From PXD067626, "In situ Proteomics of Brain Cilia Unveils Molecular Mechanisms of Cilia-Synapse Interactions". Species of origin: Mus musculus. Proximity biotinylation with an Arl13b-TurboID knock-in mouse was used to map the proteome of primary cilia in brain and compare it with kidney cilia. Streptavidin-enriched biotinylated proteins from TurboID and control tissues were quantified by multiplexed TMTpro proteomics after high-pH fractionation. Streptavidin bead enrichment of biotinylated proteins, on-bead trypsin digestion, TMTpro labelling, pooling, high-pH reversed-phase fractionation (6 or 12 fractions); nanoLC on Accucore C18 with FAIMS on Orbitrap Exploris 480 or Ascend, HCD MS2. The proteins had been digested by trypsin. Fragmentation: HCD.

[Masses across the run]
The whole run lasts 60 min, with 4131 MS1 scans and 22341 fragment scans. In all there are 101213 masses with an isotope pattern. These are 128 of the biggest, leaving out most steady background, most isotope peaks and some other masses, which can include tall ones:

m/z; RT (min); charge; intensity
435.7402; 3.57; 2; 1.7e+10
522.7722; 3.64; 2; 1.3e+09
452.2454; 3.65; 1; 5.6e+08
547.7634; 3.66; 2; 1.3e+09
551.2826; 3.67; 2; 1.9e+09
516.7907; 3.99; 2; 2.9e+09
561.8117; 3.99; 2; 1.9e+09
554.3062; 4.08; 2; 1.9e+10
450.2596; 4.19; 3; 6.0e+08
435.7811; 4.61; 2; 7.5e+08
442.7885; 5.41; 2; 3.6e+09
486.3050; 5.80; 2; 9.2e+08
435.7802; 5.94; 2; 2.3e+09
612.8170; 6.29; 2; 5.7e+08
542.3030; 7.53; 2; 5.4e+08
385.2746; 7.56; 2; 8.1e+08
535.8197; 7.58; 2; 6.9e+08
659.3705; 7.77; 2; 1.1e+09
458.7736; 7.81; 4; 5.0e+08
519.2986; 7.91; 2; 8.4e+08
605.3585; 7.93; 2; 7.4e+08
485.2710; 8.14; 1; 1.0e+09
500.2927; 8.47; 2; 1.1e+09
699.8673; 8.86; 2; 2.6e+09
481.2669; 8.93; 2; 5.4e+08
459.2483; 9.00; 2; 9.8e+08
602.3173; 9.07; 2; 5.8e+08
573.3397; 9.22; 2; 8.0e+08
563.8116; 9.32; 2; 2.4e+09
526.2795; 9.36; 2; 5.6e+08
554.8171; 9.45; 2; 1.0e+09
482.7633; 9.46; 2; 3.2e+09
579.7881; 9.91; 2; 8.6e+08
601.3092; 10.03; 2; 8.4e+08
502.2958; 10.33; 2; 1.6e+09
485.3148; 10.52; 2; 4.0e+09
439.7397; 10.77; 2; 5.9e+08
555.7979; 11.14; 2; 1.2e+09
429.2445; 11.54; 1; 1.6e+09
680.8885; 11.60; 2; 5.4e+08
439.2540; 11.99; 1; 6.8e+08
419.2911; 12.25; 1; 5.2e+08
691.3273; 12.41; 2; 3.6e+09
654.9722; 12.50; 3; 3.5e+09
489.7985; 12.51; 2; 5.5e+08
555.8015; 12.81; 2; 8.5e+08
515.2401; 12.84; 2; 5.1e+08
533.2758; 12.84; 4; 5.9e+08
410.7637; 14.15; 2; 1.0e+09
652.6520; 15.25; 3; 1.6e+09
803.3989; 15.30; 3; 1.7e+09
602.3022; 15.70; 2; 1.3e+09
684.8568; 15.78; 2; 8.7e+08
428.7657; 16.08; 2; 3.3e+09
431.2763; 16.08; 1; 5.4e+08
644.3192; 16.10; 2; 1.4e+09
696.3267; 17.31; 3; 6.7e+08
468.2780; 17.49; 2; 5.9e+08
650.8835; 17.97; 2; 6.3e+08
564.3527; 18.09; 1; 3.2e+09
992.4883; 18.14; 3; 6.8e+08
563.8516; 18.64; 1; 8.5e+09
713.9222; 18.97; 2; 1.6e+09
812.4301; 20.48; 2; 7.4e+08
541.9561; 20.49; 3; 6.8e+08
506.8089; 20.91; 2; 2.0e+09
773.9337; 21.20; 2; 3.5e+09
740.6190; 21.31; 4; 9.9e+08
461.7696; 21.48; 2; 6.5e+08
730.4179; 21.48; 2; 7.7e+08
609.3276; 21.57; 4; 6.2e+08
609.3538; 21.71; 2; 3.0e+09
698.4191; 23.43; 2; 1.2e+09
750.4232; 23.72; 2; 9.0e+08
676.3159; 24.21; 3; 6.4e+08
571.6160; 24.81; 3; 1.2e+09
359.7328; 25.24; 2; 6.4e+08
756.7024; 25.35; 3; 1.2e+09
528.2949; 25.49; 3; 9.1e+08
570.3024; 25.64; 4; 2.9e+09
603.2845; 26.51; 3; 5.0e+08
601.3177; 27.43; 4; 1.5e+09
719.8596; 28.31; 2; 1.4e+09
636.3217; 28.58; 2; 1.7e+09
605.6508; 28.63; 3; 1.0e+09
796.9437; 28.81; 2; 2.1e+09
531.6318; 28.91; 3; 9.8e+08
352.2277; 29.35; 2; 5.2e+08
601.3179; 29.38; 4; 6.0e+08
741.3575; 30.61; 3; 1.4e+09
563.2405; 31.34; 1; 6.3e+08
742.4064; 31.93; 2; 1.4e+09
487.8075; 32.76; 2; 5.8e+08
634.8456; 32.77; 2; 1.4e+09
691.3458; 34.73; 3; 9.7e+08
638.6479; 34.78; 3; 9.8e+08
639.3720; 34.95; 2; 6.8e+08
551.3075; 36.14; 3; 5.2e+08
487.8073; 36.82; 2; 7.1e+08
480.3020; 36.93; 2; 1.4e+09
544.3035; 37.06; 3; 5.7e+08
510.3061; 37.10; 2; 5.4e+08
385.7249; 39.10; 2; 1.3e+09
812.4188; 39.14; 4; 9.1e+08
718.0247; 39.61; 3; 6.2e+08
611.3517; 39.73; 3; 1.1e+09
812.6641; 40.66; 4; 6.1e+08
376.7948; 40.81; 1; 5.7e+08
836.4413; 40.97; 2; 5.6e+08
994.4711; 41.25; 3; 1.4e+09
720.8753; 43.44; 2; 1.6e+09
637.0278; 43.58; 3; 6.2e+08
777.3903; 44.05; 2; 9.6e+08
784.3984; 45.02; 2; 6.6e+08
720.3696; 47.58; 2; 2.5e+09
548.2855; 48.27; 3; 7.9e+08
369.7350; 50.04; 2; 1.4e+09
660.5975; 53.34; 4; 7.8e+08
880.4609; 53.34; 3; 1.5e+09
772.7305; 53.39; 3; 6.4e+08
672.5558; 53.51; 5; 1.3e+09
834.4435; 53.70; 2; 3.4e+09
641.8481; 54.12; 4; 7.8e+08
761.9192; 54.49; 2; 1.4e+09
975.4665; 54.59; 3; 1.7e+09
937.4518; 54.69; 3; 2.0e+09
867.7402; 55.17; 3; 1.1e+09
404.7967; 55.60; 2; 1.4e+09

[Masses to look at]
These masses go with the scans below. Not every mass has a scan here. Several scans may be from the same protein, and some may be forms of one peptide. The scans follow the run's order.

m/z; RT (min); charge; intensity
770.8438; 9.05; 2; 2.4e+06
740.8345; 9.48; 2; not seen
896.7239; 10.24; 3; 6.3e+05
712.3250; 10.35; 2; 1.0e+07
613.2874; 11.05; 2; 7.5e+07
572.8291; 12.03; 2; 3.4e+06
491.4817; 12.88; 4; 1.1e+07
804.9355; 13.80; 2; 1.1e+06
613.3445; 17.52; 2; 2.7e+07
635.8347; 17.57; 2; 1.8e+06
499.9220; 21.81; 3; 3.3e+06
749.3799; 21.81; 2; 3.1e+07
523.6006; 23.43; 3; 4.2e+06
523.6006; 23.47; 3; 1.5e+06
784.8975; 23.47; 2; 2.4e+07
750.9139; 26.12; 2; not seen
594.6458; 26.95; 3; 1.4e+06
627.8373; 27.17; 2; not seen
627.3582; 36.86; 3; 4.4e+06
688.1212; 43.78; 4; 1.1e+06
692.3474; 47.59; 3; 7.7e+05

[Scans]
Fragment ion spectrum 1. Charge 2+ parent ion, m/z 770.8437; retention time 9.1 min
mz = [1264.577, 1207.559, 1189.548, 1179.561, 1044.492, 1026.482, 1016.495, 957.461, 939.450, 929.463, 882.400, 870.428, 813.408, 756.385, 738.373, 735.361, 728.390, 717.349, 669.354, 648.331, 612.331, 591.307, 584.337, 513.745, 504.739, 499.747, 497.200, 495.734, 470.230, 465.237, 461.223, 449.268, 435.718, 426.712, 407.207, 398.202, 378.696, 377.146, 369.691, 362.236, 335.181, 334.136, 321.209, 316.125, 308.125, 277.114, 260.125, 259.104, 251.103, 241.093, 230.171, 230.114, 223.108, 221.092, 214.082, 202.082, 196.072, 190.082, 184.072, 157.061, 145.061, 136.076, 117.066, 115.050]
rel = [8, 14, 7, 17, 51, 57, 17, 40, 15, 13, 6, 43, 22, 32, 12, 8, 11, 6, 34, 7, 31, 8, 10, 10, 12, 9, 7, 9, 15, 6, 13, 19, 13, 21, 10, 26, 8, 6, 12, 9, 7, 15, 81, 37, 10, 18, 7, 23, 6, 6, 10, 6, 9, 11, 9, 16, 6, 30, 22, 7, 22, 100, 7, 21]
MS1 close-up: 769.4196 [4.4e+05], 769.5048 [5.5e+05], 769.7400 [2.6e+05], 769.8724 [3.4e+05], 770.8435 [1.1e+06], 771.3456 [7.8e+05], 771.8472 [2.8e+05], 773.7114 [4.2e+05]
What it could be:
#1 [TMTpro]-GSYGSGGSSYGSGGG: 99%
Fragment ions:
y3 190.082
y4 277.114
y5 334.136
y6 497.200
b1 362.236
b2 449.268
b3 612.331
b4 669.354
b5 756.385
b6 813.408
b7 870.428
b8 957.461
b9 1044.492
b10 1207.559
b11 1264.577
y2-H2O 115.050
y4-H2O 259.104
y5-H2O 316.125
b5-H2O 738.373
b8-H2O 939.450
b9-H2O 1026.482
b10-H2O 1189.548
a3 584.337
a5 728.390
a8 929.463
a9 1016.495
a10 1179.561
int(GS-CO) 117.066
int(GS) 145.061
int(GSG-H2O) 184.072
int(GSG) 202.082
int(YG) 221.092
int(SY-CO) 223.108
int(SY) 251.103
int(SYG) 308.125
Imm-Y 136.076

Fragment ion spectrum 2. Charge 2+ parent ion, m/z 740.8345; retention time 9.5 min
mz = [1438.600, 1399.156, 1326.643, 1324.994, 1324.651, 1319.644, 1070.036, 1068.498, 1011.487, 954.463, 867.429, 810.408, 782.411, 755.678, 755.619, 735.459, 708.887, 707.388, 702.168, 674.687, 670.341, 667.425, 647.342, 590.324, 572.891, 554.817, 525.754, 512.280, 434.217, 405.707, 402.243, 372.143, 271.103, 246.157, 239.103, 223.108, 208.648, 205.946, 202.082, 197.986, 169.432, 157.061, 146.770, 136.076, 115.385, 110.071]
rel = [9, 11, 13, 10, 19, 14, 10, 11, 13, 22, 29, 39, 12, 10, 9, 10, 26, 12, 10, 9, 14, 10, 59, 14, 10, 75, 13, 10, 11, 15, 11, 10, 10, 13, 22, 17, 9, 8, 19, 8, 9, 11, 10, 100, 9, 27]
What it could be:
#1 [TMTpro]-GGGGGGYGSGGSSYG: 99%
Fragment ions:
y2 239.103
b5 590.324
b6 647.342
b7 810.408
b8 867.429
b9 954.463
b10 1011.487
b11 1068.498
a7 782.411
int(GSG) 202.082
Imm-Y 136.076

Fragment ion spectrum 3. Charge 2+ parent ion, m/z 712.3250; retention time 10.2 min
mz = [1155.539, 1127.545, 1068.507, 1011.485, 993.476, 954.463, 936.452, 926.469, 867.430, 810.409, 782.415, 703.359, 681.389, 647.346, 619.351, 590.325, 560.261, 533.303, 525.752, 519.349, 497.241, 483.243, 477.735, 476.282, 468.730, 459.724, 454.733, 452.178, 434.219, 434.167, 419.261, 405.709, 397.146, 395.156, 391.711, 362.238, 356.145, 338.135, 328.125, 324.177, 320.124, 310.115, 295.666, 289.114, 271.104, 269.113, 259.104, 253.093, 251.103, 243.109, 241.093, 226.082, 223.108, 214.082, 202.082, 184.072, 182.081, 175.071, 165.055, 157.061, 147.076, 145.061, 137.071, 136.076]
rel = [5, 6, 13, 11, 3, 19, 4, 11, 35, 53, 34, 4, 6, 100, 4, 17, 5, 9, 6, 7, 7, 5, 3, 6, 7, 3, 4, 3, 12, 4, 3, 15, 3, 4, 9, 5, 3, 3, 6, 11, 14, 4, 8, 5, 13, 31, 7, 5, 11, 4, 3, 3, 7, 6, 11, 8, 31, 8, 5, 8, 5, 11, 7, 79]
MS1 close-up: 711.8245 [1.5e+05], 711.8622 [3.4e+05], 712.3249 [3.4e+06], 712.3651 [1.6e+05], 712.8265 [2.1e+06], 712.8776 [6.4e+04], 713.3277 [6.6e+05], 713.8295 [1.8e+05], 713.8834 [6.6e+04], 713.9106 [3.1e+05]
Against scan 2, this peptide measures about 57.02 Da lighter. Recurring here: that scan's b5, b6, b7, b8, b9, b10 and b11. Shifted by that mass: that scan's y2 to 182.081 (y1 here).
What it could be:
#1 [TMTpro]-GGGGGGYGSGGSSY: 99%
Fragment ions:
y1 182.081
y2 269.113
y3 356.145
b1 362.238
b2 419.261
b3 476.282
b4 533.303
b5 590.325
b6 647.346
b7 810.409
b8 867.430
b9 954.463
b10 1011.485
b11 1068.507
b12 1155.539
y2-H2O 251.103
y3-H2O 338.135
y4-H2O 395.156
y5-H2O 452.178
b9-H2O 936.452
b10-H2O 993.476
a6 619.351
a7 782.415
a9 926.469
a12 1127.545
int(GS) 145.061
int(SS-CO) 147.076
int(SS-H2O) 157.061
int(SS) 175.071
int(GSG-H2O) 184.072
int(GSG) 202.082
int(GSGG) 259.104
int(SGGS) 289.114
Imm-Y 136.076

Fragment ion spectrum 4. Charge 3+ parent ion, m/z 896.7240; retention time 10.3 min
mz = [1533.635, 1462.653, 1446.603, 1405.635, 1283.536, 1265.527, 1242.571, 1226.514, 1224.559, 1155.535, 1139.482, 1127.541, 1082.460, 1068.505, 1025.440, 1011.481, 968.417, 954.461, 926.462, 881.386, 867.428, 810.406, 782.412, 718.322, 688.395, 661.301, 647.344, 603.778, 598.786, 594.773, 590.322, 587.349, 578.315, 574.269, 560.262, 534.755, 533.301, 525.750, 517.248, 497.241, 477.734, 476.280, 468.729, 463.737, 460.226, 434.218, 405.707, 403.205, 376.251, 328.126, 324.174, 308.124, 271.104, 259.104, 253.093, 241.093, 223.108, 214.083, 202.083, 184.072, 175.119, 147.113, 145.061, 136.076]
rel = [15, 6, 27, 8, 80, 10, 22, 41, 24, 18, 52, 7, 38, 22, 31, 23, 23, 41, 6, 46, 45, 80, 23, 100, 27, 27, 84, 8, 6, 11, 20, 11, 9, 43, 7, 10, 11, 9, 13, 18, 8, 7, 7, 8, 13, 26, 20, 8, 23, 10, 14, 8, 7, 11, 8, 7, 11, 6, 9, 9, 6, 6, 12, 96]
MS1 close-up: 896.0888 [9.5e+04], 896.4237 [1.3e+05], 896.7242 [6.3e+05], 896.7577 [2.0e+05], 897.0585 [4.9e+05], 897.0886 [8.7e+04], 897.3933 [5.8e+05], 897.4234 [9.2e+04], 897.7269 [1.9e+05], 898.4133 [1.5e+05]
Against scan 2, this peptide measures about 1207.50 Da heavier. Shared peaks include scan 2's b5, b6, b7, b8, b9, b10 and b11. Moved by the same mass: that scan's y2 to 1446.603 (y18 here).
What it could be:
#1 [TMTpro]-GGGGGGYGSGGSSYGSGGGSYGSGGGGGGGR: 99%
Fragment ions:
y1 175.119
y5 403.205
y6 460.226
y7 517.248
y8 574.269
y9 661.301
y10 718.322
y11 881.386
y12 968.417
y13 1025.440
y14 1082.460
y15 1139.482
y16 1226.514
y17 1283.536
y18 1446.603
y19 1533.635
b3 476.280
b4 533.301
b5 590.322
b6 647.344
b7 810.406
b8 867.428
b9 954.461
b10 1011.481
b11 1068.505
b12 1155.535
b13 1242.571
b14 1405.635
b15 1462.653
y17-H2O 1265.527
b13-H2O 1224.559
a7 782.412
a9 926.462
a12 1127.541
int(GS) 145.061
int(GSG-H2O) 184.072
int(GSG) 202.083
int(GSGG) 259.104
int(YGS) 308.124
Imm-Y 136.076

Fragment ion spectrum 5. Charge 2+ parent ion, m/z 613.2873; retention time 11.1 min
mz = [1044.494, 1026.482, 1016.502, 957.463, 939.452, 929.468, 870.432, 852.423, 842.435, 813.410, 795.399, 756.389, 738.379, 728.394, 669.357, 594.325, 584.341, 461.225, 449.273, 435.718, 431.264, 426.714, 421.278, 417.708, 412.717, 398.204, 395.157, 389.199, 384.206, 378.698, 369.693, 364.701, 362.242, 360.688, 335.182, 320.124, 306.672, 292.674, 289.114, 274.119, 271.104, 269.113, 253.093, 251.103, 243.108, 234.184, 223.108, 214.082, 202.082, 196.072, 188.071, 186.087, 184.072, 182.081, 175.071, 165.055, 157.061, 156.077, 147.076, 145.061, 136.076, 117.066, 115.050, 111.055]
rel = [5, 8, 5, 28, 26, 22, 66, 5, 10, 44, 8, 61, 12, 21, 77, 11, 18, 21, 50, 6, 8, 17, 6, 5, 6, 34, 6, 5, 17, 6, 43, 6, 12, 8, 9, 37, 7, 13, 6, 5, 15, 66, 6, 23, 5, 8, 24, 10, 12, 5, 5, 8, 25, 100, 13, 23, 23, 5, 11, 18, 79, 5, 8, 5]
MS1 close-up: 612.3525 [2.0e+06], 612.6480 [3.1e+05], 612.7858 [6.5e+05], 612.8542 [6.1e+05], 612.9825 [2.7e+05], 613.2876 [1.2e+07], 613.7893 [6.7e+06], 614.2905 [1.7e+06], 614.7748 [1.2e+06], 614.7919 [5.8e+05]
Compared with scan 1, this peptide measures about 315.11 Da lighter. Shared peaks include that scan's b1, b2, b4, b5, b6, b7, b8 and b9. Shifted by that mass: that scan's y6 to 182.081 (y1 here).
What it could be:
#1 [TMTpro]-GSYGSGGSSY: 99%
Fragment ions:
y1 182.081
y2 269.113
b1 362.242
b2 449.273
b4 669.357
b5 756.389
b6 813.410
b7 870.432
b8 957.463
b9 1044.494
y2-H2O 251.103
y4-H2O 395.157
b2-H2O 431.264
b3-H2O 594.325
b5-H2O 738.379
b6-H2O 795.399
b7-H2O 852.423
b8-H2O 939.452
b9-H2O 1026.482
a2 421.278
a3 584.341
a5 728.394
a7 842.435
a8 929.468
a9 1016.502
int(GG) 115.050
int(GS-CO) 117.066
int(GS) 145.061
int(SS-CO) 147.076
int(SS-H2O) 157.061
int(SS) 175.071
int(GSG-H2O) 184.072
int(GSG) 202.082
int(SGGS) 289.114
Imm-Y 136.076

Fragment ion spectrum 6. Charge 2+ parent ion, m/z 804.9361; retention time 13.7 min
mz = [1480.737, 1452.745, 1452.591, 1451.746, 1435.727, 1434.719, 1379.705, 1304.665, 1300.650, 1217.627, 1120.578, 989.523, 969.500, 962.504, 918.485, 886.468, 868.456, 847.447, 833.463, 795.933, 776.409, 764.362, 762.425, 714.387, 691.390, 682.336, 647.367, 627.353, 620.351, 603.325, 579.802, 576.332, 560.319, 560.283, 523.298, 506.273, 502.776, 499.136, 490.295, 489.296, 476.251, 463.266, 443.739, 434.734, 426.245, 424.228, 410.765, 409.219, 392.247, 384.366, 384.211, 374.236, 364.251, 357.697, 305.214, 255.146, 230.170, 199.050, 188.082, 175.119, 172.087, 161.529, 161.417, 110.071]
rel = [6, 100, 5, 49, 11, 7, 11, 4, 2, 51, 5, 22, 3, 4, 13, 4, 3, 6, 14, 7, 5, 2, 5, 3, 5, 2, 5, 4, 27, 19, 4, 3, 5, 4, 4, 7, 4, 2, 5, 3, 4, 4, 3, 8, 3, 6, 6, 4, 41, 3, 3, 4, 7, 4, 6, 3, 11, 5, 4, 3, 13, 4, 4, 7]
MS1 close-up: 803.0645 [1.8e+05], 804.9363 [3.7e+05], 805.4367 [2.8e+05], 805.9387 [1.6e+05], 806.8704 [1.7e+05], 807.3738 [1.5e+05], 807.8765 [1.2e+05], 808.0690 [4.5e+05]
What it could be:
#1 [TMTpro]-SPSAEAAAPPPGPR: 99%
Fragment ions:
y1 175.119
y4 426.245
y5 523.298
y6 620.351
y7 691.390
y8 762.425
y9 833.463
y10 962.504
y12 1120.578
y13 1217.627
b1 392.247
b2 489.296
b3 576.332
b4 647.367
b5 776.409
b6 847.447
b7 918.485
b8 989.523
y2-NH3 255.146
y4-NH3 409.219
y5-NH3 506.273
y6-NH3 603.325
a1 364.251
p-H2O^2 795.933
tag ion 305.214

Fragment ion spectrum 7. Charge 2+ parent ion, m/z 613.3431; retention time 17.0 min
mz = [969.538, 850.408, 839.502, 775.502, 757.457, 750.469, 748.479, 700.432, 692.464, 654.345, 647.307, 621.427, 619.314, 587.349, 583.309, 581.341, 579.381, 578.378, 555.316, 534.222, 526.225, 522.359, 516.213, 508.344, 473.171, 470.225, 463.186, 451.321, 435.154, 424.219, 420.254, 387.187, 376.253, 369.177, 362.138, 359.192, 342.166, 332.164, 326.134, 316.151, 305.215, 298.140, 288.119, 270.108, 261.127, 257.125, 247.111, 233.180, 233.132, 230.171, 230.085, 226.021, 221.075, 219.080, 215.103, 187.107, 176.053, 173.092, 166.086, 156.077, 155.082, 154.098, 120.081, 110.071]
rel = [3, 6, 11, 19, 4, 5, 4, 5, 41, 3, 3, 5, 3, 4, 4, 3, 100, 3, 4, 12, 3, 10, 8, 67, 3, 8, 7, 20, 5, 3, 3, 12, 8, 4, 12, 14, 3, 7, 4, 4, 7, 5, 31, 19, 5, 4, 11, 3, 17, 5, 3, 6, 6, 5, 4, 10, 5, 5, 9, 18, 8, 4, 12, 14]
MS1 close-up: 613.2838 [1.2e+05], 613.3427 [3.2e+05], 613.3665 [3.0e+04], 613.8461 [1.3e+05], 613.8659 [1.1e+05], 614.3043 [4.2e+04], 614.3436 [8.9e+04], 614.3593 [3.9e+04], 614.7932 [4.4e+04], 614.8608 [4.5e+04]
What it could be:
#1 ATDVM[Oxidation]IAGK[TMTpro]: 99%
Fragment ions:
y1 451.321
y2 508.344
y3 579.381
y4 692.464
y5 839.502
y5^2 420.254
b2 173.092
b3 288.119
b4 387.187
b5 534.222
b6 647.307
y5-CH4SO 775.502
b2-H2O 155.082
b3-H2O 270.108
b4-H2O 369.177
b5-CH4SO 470.225
b5-H2O 516.213
b6-CH4SO 583.309
b7-CH4SO 654.345
a4 359.192
a6 619.314
p-CH4SO^2 581.341
int(DV-CO) 187.107
int(DV) 215.103
int(M[Oxidation]I-CO) 233.132
int(VM[Oxidation]) 247.111
int(M[Oxidation]I) 261.127
int(TDV-H2O) 298.140
int(TDV) 316.151
int(M[Oxidation]IA) 332.164
int(DVM[Oxidation]) 362.138
int(TDVM[Oxidation]) 463.186
tag ion 305.215

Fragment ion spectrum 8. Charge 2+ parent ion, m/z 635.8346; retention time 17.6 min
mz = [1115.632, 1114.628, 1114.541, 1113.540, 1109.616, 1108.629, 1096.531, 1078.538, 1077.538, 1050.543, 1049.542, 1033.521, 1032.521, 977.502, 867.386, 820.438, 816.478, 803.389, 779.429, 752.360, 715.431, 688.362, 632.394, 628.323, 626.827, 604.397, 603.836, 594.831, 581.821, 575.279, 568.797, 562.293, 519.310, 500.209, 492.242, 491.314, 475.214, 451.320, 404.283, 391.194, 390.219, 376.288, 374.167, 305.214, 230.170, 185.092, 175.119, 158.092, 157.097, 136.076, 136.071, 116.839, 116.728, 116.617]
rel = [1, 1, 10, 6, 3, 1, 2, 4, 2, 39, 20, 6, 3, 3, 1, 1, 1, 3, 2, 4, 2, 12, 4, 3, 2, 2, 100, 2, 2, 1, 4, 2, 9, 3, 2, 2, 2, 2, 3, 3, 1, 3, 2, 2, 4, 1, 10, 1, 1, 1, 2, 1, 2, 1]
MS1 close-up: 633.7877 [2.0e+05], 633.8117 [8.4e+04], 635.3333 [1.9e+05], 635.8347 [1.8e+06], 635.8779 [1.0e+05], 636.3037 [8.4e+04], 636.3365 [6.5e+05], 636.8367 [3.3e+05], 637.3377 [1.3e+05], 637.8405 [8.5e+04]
What it could be:
#1 [TMTpro]-VDLM[Oxidation]TSER: 99%
Fragment ions:
y1 175.119
y3 391.194
y4 492.242
y6 752.360
y7 867.386
b1 404.283
b2 519.310
b3 632.394
b4 779.429
y1-NH3 158.092
y3-NH3 374.167
y4-NH3 475.214
y5-CH4SO 575.279
y6-CH4SO 688.362
y7-CH4SO 803.389
b4-CH4SO 715.431
b5-CH4SO 816.478
b7-H2O 1078.538
a1 376.288
a2 491.314
a3 604.397
p-CH4SO^2 603.836
p-H2O^2 626.827
tag ion 305.214

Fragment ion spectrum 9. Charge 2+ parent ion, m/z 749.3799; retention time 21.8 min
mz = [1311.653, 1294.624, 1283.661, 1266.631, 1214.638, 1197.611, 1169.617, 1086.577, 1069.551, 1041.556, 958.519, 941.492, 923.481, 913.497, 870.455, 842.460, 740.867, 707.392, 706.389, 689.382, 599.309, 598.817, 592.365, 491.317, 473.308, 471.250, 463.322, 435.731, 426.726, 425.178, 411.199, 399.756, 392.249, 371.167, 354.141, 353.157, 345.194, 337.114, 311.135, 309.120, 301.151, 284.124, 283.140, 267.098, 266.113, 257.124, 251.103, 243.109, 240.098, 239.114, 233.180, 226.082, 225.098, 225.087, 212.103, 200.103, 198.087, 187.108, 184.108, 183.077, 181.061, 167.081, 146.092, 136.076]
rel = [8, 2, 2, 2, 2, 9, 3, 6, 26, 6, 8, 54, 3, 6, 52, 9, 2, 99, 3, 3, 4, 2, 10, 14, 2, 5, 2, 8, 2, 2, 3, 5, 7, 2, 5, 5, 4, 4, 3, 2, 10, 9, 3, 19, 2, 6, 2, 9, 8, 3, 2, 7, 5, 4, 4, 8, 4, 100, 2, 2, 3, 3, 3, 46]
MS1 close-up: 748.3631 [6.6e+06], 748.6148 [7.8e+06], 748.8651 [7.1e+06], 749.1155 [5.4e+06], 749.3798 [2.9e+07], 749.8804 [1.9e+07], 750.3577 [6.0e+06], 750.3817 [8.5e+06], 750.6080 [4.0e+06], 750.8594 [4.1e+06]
What it could be:
#1 [TMTpro]-SVTDYAQQNPA: 99%
Fragment ions:
y2 187.108
y3 301.151
b1 392.249
b2 491.317
b3 592.365
b4 707.392
b5 870.455
b6 941.492
b7 1069.551
b8 1197.611
b9 1311.653
y3-H2O 283.140
y3-NH3 284.124
y4-H2O 411.199
b2-H2O 473.308
b4-H2O 689.382
b6-H2O 923.481
b9-NH3 1294.624
a2 463.322
a5 842.460
a6 913.497
a7 1041.556
a8 1169.617
a9 1283.661
p-NH3^2 740.867
int(NP-CO) 184.108
int(AQ) 200.103
int(NP) 212.103
int(QN) 243.109
int(QQ) 257.124
int(QQN) 371.167
Imm-Y 136.076

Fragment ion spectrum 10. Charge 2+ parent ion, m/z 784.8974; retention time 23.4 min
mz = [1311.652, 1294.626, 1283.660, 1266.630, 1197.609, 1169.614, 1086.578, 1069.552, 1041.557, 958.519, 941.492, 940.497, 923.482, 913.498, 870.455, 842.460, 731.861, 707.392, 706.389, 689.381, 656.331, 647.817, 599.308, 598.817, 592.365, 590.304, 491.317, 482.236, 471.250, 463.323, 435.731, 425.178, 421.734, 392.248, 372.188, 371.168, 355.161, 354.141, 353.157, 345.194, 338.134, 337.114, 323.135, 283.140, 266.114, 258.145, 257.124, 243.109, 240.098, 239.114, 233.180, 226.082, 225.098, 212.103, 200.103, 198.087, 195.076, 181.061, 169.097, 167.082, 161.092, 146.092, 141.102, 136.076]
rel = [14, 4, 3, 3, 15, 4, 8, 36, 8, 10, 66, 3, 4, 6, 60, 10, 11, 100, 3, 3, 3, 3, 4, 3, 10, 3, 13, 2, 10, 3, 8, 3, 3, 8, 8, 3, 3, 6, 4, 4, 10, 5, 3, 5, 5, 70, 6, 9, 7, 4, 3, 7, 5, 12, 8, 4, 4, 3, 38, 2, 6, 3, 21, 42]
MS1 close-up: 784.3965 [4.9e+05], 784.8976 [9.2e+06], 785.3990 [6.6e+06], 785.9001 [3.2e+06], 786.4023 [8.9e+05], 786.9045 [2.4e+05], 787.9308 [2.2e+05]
Compared with scan 9, the neutral mass is about 71.03 Da heavier. The peaks in common include scan 9's b2, b3, b4, b5, b6, b7, b8 and b9. Shifted by that mass: scan 9's y2 to 258.145 (y3 here), y3 to 372.188 (y4 here).
What it could be:
#1 [TMTpro]-SVTDYAQQNPAA: 99%
Fragment ions:
y2 161.092
y3 258.145
y4 372.188
b1 392.248
b2 491.317
b3 592.365
b4 707.392
b5 870.455
b6 941.492
b7 1069.552
b8 1197.609
b9 1311.652
y4-NH3 355.161
b4-H2O 689.381
b6-H2O 923.482
b9-NH3 1294.626
a2 463.323
a5 842.460
a6 913.498
a7 1041.557
a8 1169.614
a9 1283.660
int(PA-CO) 141.102
int(PA) 169.097
int(AQ) 200.103
int(NP) 212.103
int(QN) 243.109
int(QQ) 257.124
int(NPA) 283.140
int(QQN) 371.168
Imm-Y 136.076

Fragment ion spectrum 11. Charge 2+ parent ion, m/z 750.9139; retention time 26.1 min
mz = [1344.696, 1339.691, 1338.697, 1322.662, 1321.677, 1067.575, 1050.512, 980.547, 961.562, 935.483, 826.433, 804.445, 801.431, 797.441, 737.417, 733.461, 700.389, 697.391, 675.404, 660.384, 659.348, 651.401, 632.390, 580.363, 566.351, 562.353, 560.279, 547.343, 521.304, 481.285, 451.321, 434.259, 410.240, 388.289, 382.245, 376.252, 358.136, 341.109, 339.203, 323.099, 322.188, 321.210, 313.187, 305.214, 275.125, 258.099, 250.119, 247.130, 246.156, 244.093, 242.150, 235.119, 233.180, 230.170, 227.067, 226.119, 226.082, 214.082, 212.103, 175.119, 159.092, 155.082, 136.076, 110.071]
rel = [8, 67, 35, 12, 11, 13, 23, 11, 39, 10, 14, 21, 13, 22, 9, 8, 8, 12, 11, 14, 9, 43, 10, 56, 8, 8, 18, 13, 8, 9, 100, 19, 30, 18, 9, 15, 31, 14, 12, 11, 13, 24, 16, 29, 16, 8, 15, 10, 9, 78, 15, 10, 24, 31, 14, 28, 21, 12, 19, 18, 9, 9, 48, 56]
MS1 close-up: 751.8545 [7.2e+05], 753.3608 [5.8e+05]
What it could be:
#1 [TMTpro]-ELQEMDK[TMTpro]: 99%
Fragment ions:
y1 451.321
y2 566.351
y3 697.391
y4 826.433
y6 1067.575
b1 434.259
b2 547.343
b3 675.404
b4 804.445
b5 935.483
b6 1050.512
tag ion 305.214

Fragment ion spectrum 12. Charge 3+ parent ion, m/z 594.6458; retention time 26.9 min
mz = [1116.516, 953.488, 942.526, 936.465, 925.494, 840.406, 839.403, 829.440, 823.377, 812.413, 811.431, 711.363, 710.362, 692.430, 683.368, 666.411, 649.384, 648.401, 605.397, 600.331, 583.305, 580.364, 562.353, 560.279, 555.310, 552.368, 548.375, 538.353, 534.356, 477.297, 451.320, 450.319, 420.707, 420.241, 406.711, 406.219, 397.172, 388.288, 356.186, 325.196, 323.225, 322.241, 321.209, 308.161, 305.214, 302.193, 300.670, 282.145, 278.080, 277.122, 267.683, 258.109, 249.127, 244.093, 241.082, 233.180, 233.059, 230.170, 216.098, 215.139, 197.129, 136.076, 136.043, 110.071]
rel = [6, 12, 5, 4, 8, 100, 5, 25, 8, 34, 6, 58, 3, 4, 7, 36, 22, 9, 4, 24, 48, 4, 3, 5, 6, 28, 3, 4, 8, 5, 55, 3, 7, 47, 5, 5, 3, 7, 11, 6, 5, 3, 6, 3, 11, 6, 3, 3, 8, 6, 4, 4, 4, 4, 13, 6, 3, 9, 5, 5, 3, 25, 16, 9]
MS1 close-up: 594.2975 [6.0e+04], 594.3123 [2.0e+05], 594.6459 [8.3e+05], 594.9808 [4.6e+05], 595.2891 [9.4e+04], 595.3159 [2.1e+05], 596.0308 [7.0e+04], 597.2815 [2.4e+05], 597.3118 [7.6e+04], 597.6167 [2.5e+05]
What it could be:
#1 [TMTpro]-DYQELM[Dioxidation]NTK[TMTpro]: 90%
Fragment ions:
y1 451.320
y2 552.368
y3 666.411
y4 829.440
y5 942.526
b1 420.241
b2 583.305
b3 711.363
b4 840.406
b5 953.488
b6 1116.516
y2-H2O 534.356
y2-H2O^2 267.683
y3-H2O 648.401
y3-NH3 649.384
y3-NH3^2 325.196
y4-H2O 811.431
y4-NH3 812.413
y4-H2O^2 406.219
y4-NH3^2 406.711
y5-NH3 925.494
b4-NH3 823.377
b5-NH3 936.465
a2 555.310
a3 683.368
int(NT) 216.098
int(LM[Dioxidation]-CO) 249.127
int(QE) 258.109
int(LM[Dioxidation]) 277.122
int(M[Dioxidation]N) 278.080
Imm-Y 136.076
tag ion 305.214

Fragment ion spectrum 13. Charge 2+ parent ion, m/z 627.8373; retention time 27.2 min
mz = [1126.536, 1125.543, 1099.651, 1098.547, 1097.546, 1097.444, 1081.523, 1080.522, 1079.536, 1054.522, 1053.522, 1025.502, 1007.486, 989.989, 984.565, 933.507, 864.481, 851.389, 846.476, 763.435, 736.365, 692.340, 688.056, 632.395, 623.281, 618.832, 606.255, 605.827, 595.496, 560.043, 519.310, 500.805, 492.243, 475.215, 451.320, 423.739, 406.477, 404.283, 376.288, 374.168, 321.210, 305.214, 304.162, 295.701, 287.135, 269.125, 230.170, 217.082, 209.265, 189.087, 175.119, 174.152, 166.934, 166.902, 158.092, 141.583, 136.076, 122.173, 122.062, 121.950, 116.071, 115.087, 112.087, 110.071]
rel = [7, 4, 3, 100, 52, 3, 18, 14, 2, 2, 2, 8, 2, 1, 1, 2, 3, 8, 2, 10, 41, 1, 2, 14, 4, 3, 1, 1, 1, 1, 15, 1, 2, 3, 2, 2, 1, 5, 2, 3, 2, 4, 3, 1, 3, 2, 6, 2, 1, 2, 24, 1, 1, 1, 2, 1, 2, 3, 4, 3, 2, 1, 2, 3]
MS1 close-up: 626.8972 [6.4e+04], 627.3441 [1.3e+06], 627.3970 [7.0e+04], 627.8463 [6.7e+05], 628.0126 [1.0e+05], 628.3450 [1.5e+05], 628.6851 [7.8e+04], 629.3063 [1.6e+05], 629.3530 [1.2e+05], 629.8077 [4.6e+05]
Compared with scan 8, this peptide measures about 15.99 Da lighter. The peaks in common include that scan's b1, b2, b3, y1 and y4. Shifted by that mass: scan 8's b4 to 763.435, y6 to 736.365, y7 to 851.389.
What it could be:
#1 [TMTpro]-VDLMTSER: 99%
Fragment ions:
y1 175.119
y2 304.162
y4 492.243
y5 623.281
y6 736.365
y7 851.389
b1 404.283
b2 519.310
b3 632.395
b4 763.435
b5 864.481
y1-NH3 158.092
y2-NH3 287.135
y3-NH3 374.168
y4-NH3 475.215
y5-NH3 606.255
b5-H2O 846.476
b6-H2O 933.507
a1 376.288
p-H2O^2 618.832
Imm-R-NH3 112.087
tag ion 305.214

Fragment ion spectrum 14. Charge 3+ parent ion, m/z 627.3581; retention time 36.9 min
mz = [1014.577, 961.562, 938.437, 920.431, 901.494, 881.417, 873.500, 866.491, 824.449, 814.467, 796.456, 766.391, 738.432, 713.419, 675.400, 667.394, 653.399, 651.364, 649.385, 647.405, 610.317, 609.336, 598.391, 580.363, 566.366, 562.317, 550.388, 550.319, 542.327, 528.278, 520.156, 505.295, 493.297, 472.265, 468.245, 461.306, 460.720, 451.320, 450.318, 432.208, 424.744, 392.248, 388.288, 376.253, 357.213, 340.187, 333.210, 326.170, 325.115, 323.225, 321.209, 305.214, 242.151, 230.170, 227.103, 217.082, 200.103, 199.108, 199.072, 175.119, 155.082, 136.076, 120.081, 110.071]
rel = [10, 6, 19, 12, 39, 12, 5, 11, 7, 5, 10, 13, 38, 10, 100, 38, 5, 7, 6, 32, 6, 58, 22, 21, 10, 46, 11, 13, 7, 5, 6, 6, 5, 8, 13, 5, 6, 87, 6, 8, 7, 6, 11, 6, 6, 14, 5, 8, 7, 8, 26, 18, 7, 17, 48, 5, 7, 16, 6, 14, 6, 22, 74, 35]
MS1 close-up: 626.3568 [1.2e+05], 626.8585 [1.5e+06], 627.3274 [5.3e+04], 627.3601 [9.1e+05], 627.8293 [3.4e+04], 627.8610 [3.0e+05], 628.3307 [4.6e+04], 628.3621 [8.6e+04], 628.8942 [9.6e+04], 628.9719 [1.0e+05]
What it could be:
#1 [TMTpro]-AEGIPELQASEK[TMTpro]: 99%
Fragment ions:
y1 451.320
y2 580.363
y3 667.394
y4 738.432
y5 866.491
b1 376.253
b2 505.295
b3 562.317
b4 675.400
b6 901.494
b7 1014.577
y3-H2O 649.385
y5-H2O^2 424.744
y6-H2O 961.562
y9-NH3^2 651.364
a4 647.405
a6 873.500
int(IPE) 340.187
int(PELQ) 468.245
tag ion 305.214

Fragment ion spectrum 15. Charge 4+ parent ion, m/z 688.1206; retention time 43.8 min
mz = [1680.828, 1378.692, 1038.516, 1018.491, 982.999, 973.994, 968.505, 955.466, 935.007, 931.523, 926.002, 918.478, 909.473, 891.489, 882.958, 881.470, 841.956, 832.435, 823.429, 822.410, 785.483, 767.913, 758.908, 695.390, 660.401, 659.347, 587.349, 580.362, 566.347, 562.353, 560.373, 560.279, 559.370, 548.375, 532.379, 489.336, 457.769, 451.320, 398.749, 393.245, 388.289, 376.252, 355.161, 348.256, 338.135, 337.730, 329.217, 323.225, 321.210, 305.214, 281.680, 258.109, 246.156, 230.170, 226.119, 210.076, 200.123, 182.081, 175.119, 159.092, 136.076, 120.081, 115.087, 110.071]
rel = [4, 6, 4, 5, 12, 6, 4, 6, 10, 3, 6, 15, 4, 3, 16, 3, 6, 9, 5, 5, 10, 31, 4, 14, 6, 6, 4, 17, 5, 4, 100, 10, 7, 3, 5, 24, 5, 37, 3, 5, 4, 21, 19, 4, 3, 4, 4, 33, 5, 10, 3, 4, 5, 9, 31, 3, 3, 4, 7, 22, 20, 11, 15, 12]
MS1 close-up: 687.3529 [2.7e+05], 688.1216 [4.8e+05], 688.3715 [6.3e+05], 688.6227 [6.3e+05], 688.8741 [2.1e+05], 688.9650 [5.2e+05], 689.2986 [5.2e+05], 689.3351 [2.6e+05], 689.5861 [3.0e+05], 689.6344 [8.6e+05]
What it could be:
#1 [TMTpro]-ALAPQEATEPVRDVSWDEK[TMTpro]: 99%
Fragment ions:
y1 451.320
y2 580.362
y3 695.390
y4 881.470
y5 968.505
y10^2 767.913
y11^2 832.435
y12^2 882.958
y13^2 918.478
y14^2 982.999
b1 376.252
b2 489.336
b3 560.373
b5 785.483
b13^2 841.956
b14^2 891.489
b15^2 935.007
y2-H2O 562.353
y2-H2O^2 281.680
y10-H2O^2 758.908
y11-H2O^2 823.429
y13-H2O^2 909.473
y14-H2O^2 973.994
y15-NH3^2 1038.516
b15-H2O^2 926.002
a1 348.256
a3 532.379
int(PQ) 226.119
int(QE) 258.109
int(PQE) 355.161
Imm-W 159.092
tag ion 305.214

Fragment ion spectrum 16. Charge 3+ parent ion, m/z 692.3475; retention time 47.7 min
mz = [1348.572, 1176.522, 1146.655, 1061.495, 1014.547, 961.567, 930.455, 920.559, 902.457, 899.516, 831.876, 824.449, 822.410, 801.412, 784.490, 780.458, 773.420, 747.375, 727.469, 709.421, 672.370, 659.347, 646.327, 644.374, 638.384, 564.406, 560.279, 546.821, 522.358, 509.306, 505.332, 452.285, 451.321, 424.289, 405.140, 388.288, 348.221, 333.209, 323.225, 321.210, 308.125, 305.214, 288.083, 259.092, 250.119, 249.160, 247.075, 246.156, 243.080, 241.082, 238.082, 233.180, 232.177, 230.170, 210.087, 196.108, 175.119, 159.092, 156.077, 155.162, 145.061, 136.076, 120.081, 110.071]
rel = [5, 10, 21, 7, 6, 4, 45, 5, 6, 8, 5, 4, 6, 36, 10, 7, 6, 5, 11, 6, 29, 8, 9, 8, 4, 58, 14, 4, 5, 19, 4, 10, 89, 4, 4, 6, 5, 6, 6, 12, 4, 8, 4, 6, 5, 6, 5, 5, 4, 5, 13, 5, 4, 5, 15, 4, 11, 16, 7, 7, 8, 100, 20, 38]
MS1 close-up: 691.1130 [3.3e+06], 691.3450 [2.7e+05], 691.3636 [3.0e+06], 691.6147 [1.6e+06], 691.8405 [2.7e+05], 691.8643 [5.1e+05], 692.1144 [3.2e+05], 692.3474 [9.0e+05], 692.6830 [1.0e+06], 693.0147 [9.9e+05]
What it could be:
#1 [TMTpro]-FGYEEMDN[Deamidated]GYLK[TMTpro]: 99%
Fragment ions:
y1 451.321
y2 564.406
y3 727.469
y4 784.490
y5 899.516
y6 1014.547
b1 452.285
b2 509.306
b3 672.370
b4 801.412
b5 930.455
b6 1061.495
b7 1176.522
b9 1348.572
a1 424.289
a3 644.374
a4 773.420
a5 902.457
int(EE-H2O) 241.082
int(MD) 247.075
int(EE) 259.092
int(DN[Deamidated]G) 288.083
Imm-F 120.081
Imm-Y 136.076
tag ion 305.214

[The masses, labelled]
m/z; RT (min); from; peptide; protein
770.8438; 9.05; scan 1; [TMTpro]-GSYGSGGSSYGSGGG; KRT1 of Homo sapiens (or a close relative), a contaminant
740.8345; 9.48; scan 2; [TMTpro]-GGGGGGYGSGGSSYG; KRT1 of Homo sapiens (or a close relative), a contaminant
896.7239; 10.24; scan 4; [TMTpro]-GGGGGGYGSGGSSYGSGGGSYGSGGGGGGGR; KRT1 of Homo sapiens (or a close relative), a contaminant
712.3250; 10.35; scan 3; [TMTpro]-GGGGGGYGSGGSSY; KRT1 of Homo sapiens (or a close relative), a contaminant
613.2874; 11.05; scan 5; [TMTpro]-GSYGSGGSSY; KRT1 of Homo sapiens (or a close relative), a contaminant
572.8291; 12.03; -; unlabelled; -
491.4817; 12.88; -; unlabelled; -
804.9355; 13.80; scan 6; [TMTpro]-SPSAEAAAPPPGPR; Gprin1
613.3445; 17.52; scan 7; ATDVM[Oxidation]IAGK[TMTpro]; Ahcy
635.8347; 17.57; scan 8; [TMTpro]-VDLM[Oxidation]TSER; Gprin1
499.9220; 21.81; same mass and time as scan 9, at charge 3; [TMTpro]-SVTDYAQQNPA; Myo6
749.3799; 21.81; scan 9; [TMTpro]-SVTDYAQQNPA; Myo6
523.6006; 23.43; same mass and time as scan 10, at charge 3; [TMTpro]-SVTDYAQQNPAA; Myo6
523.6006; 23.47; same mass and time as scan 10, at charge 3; [TMTpro]-SVTDYAQQNPAA; Myo6
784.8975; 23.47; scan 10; [TMTpro]-SVTDYAQQNPAA; Myo6
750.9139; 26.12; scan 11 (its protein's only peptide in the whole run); [TMTpro]-ELQEMDK[TMTpro]; Arhgdib (rests on one peptide)
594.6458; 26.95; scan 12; [TMTpro]-DYQELM[Dioxidation]NTK[TMTpro]; KRT1 of Homo sapiens (or a close relative), a contaminant
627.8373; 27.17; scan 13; [TMTpro]-VDLMTSER; Gprin1
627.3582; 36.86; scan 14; [TMTpro]-AEGIPELQASEK[TMTpro]; Gprin1
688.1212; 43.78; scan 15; [TMTpro]-ALAPQEATEPVRDVSWDEK[TMTpro]; Gprin1
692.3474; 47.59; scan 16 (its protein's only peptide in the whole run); [TMTpro]-FGYEEMDN[Deamidated]GYLK[TMTpro]; Acox1 (rests on one peptide)

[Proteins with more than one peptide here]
- Scans 1, 2, 3, 4, 5 and 12: 6 peptides of Keratin, type II cytoskeletal 1 (KRT1, P04264, Homo sapiens), a common contaminant. These scans cover residues 464-472 and 519-564 of its 644 residues.
- Scans 6, 8, 13, 14 and 15: 4 peptides of G protein-regulated inducer of neurite outgrowth 1 (Gprin1, Q3UNH4). These scans cover residues 523-542, 691-704 and 822-840 of its 932 residues.
- Scans 9 and 10: 2 peptides of Unconventional myosin-VI (Myo6, E9PVU0). These scans cover residues 1123-1134 of its 1266 residues.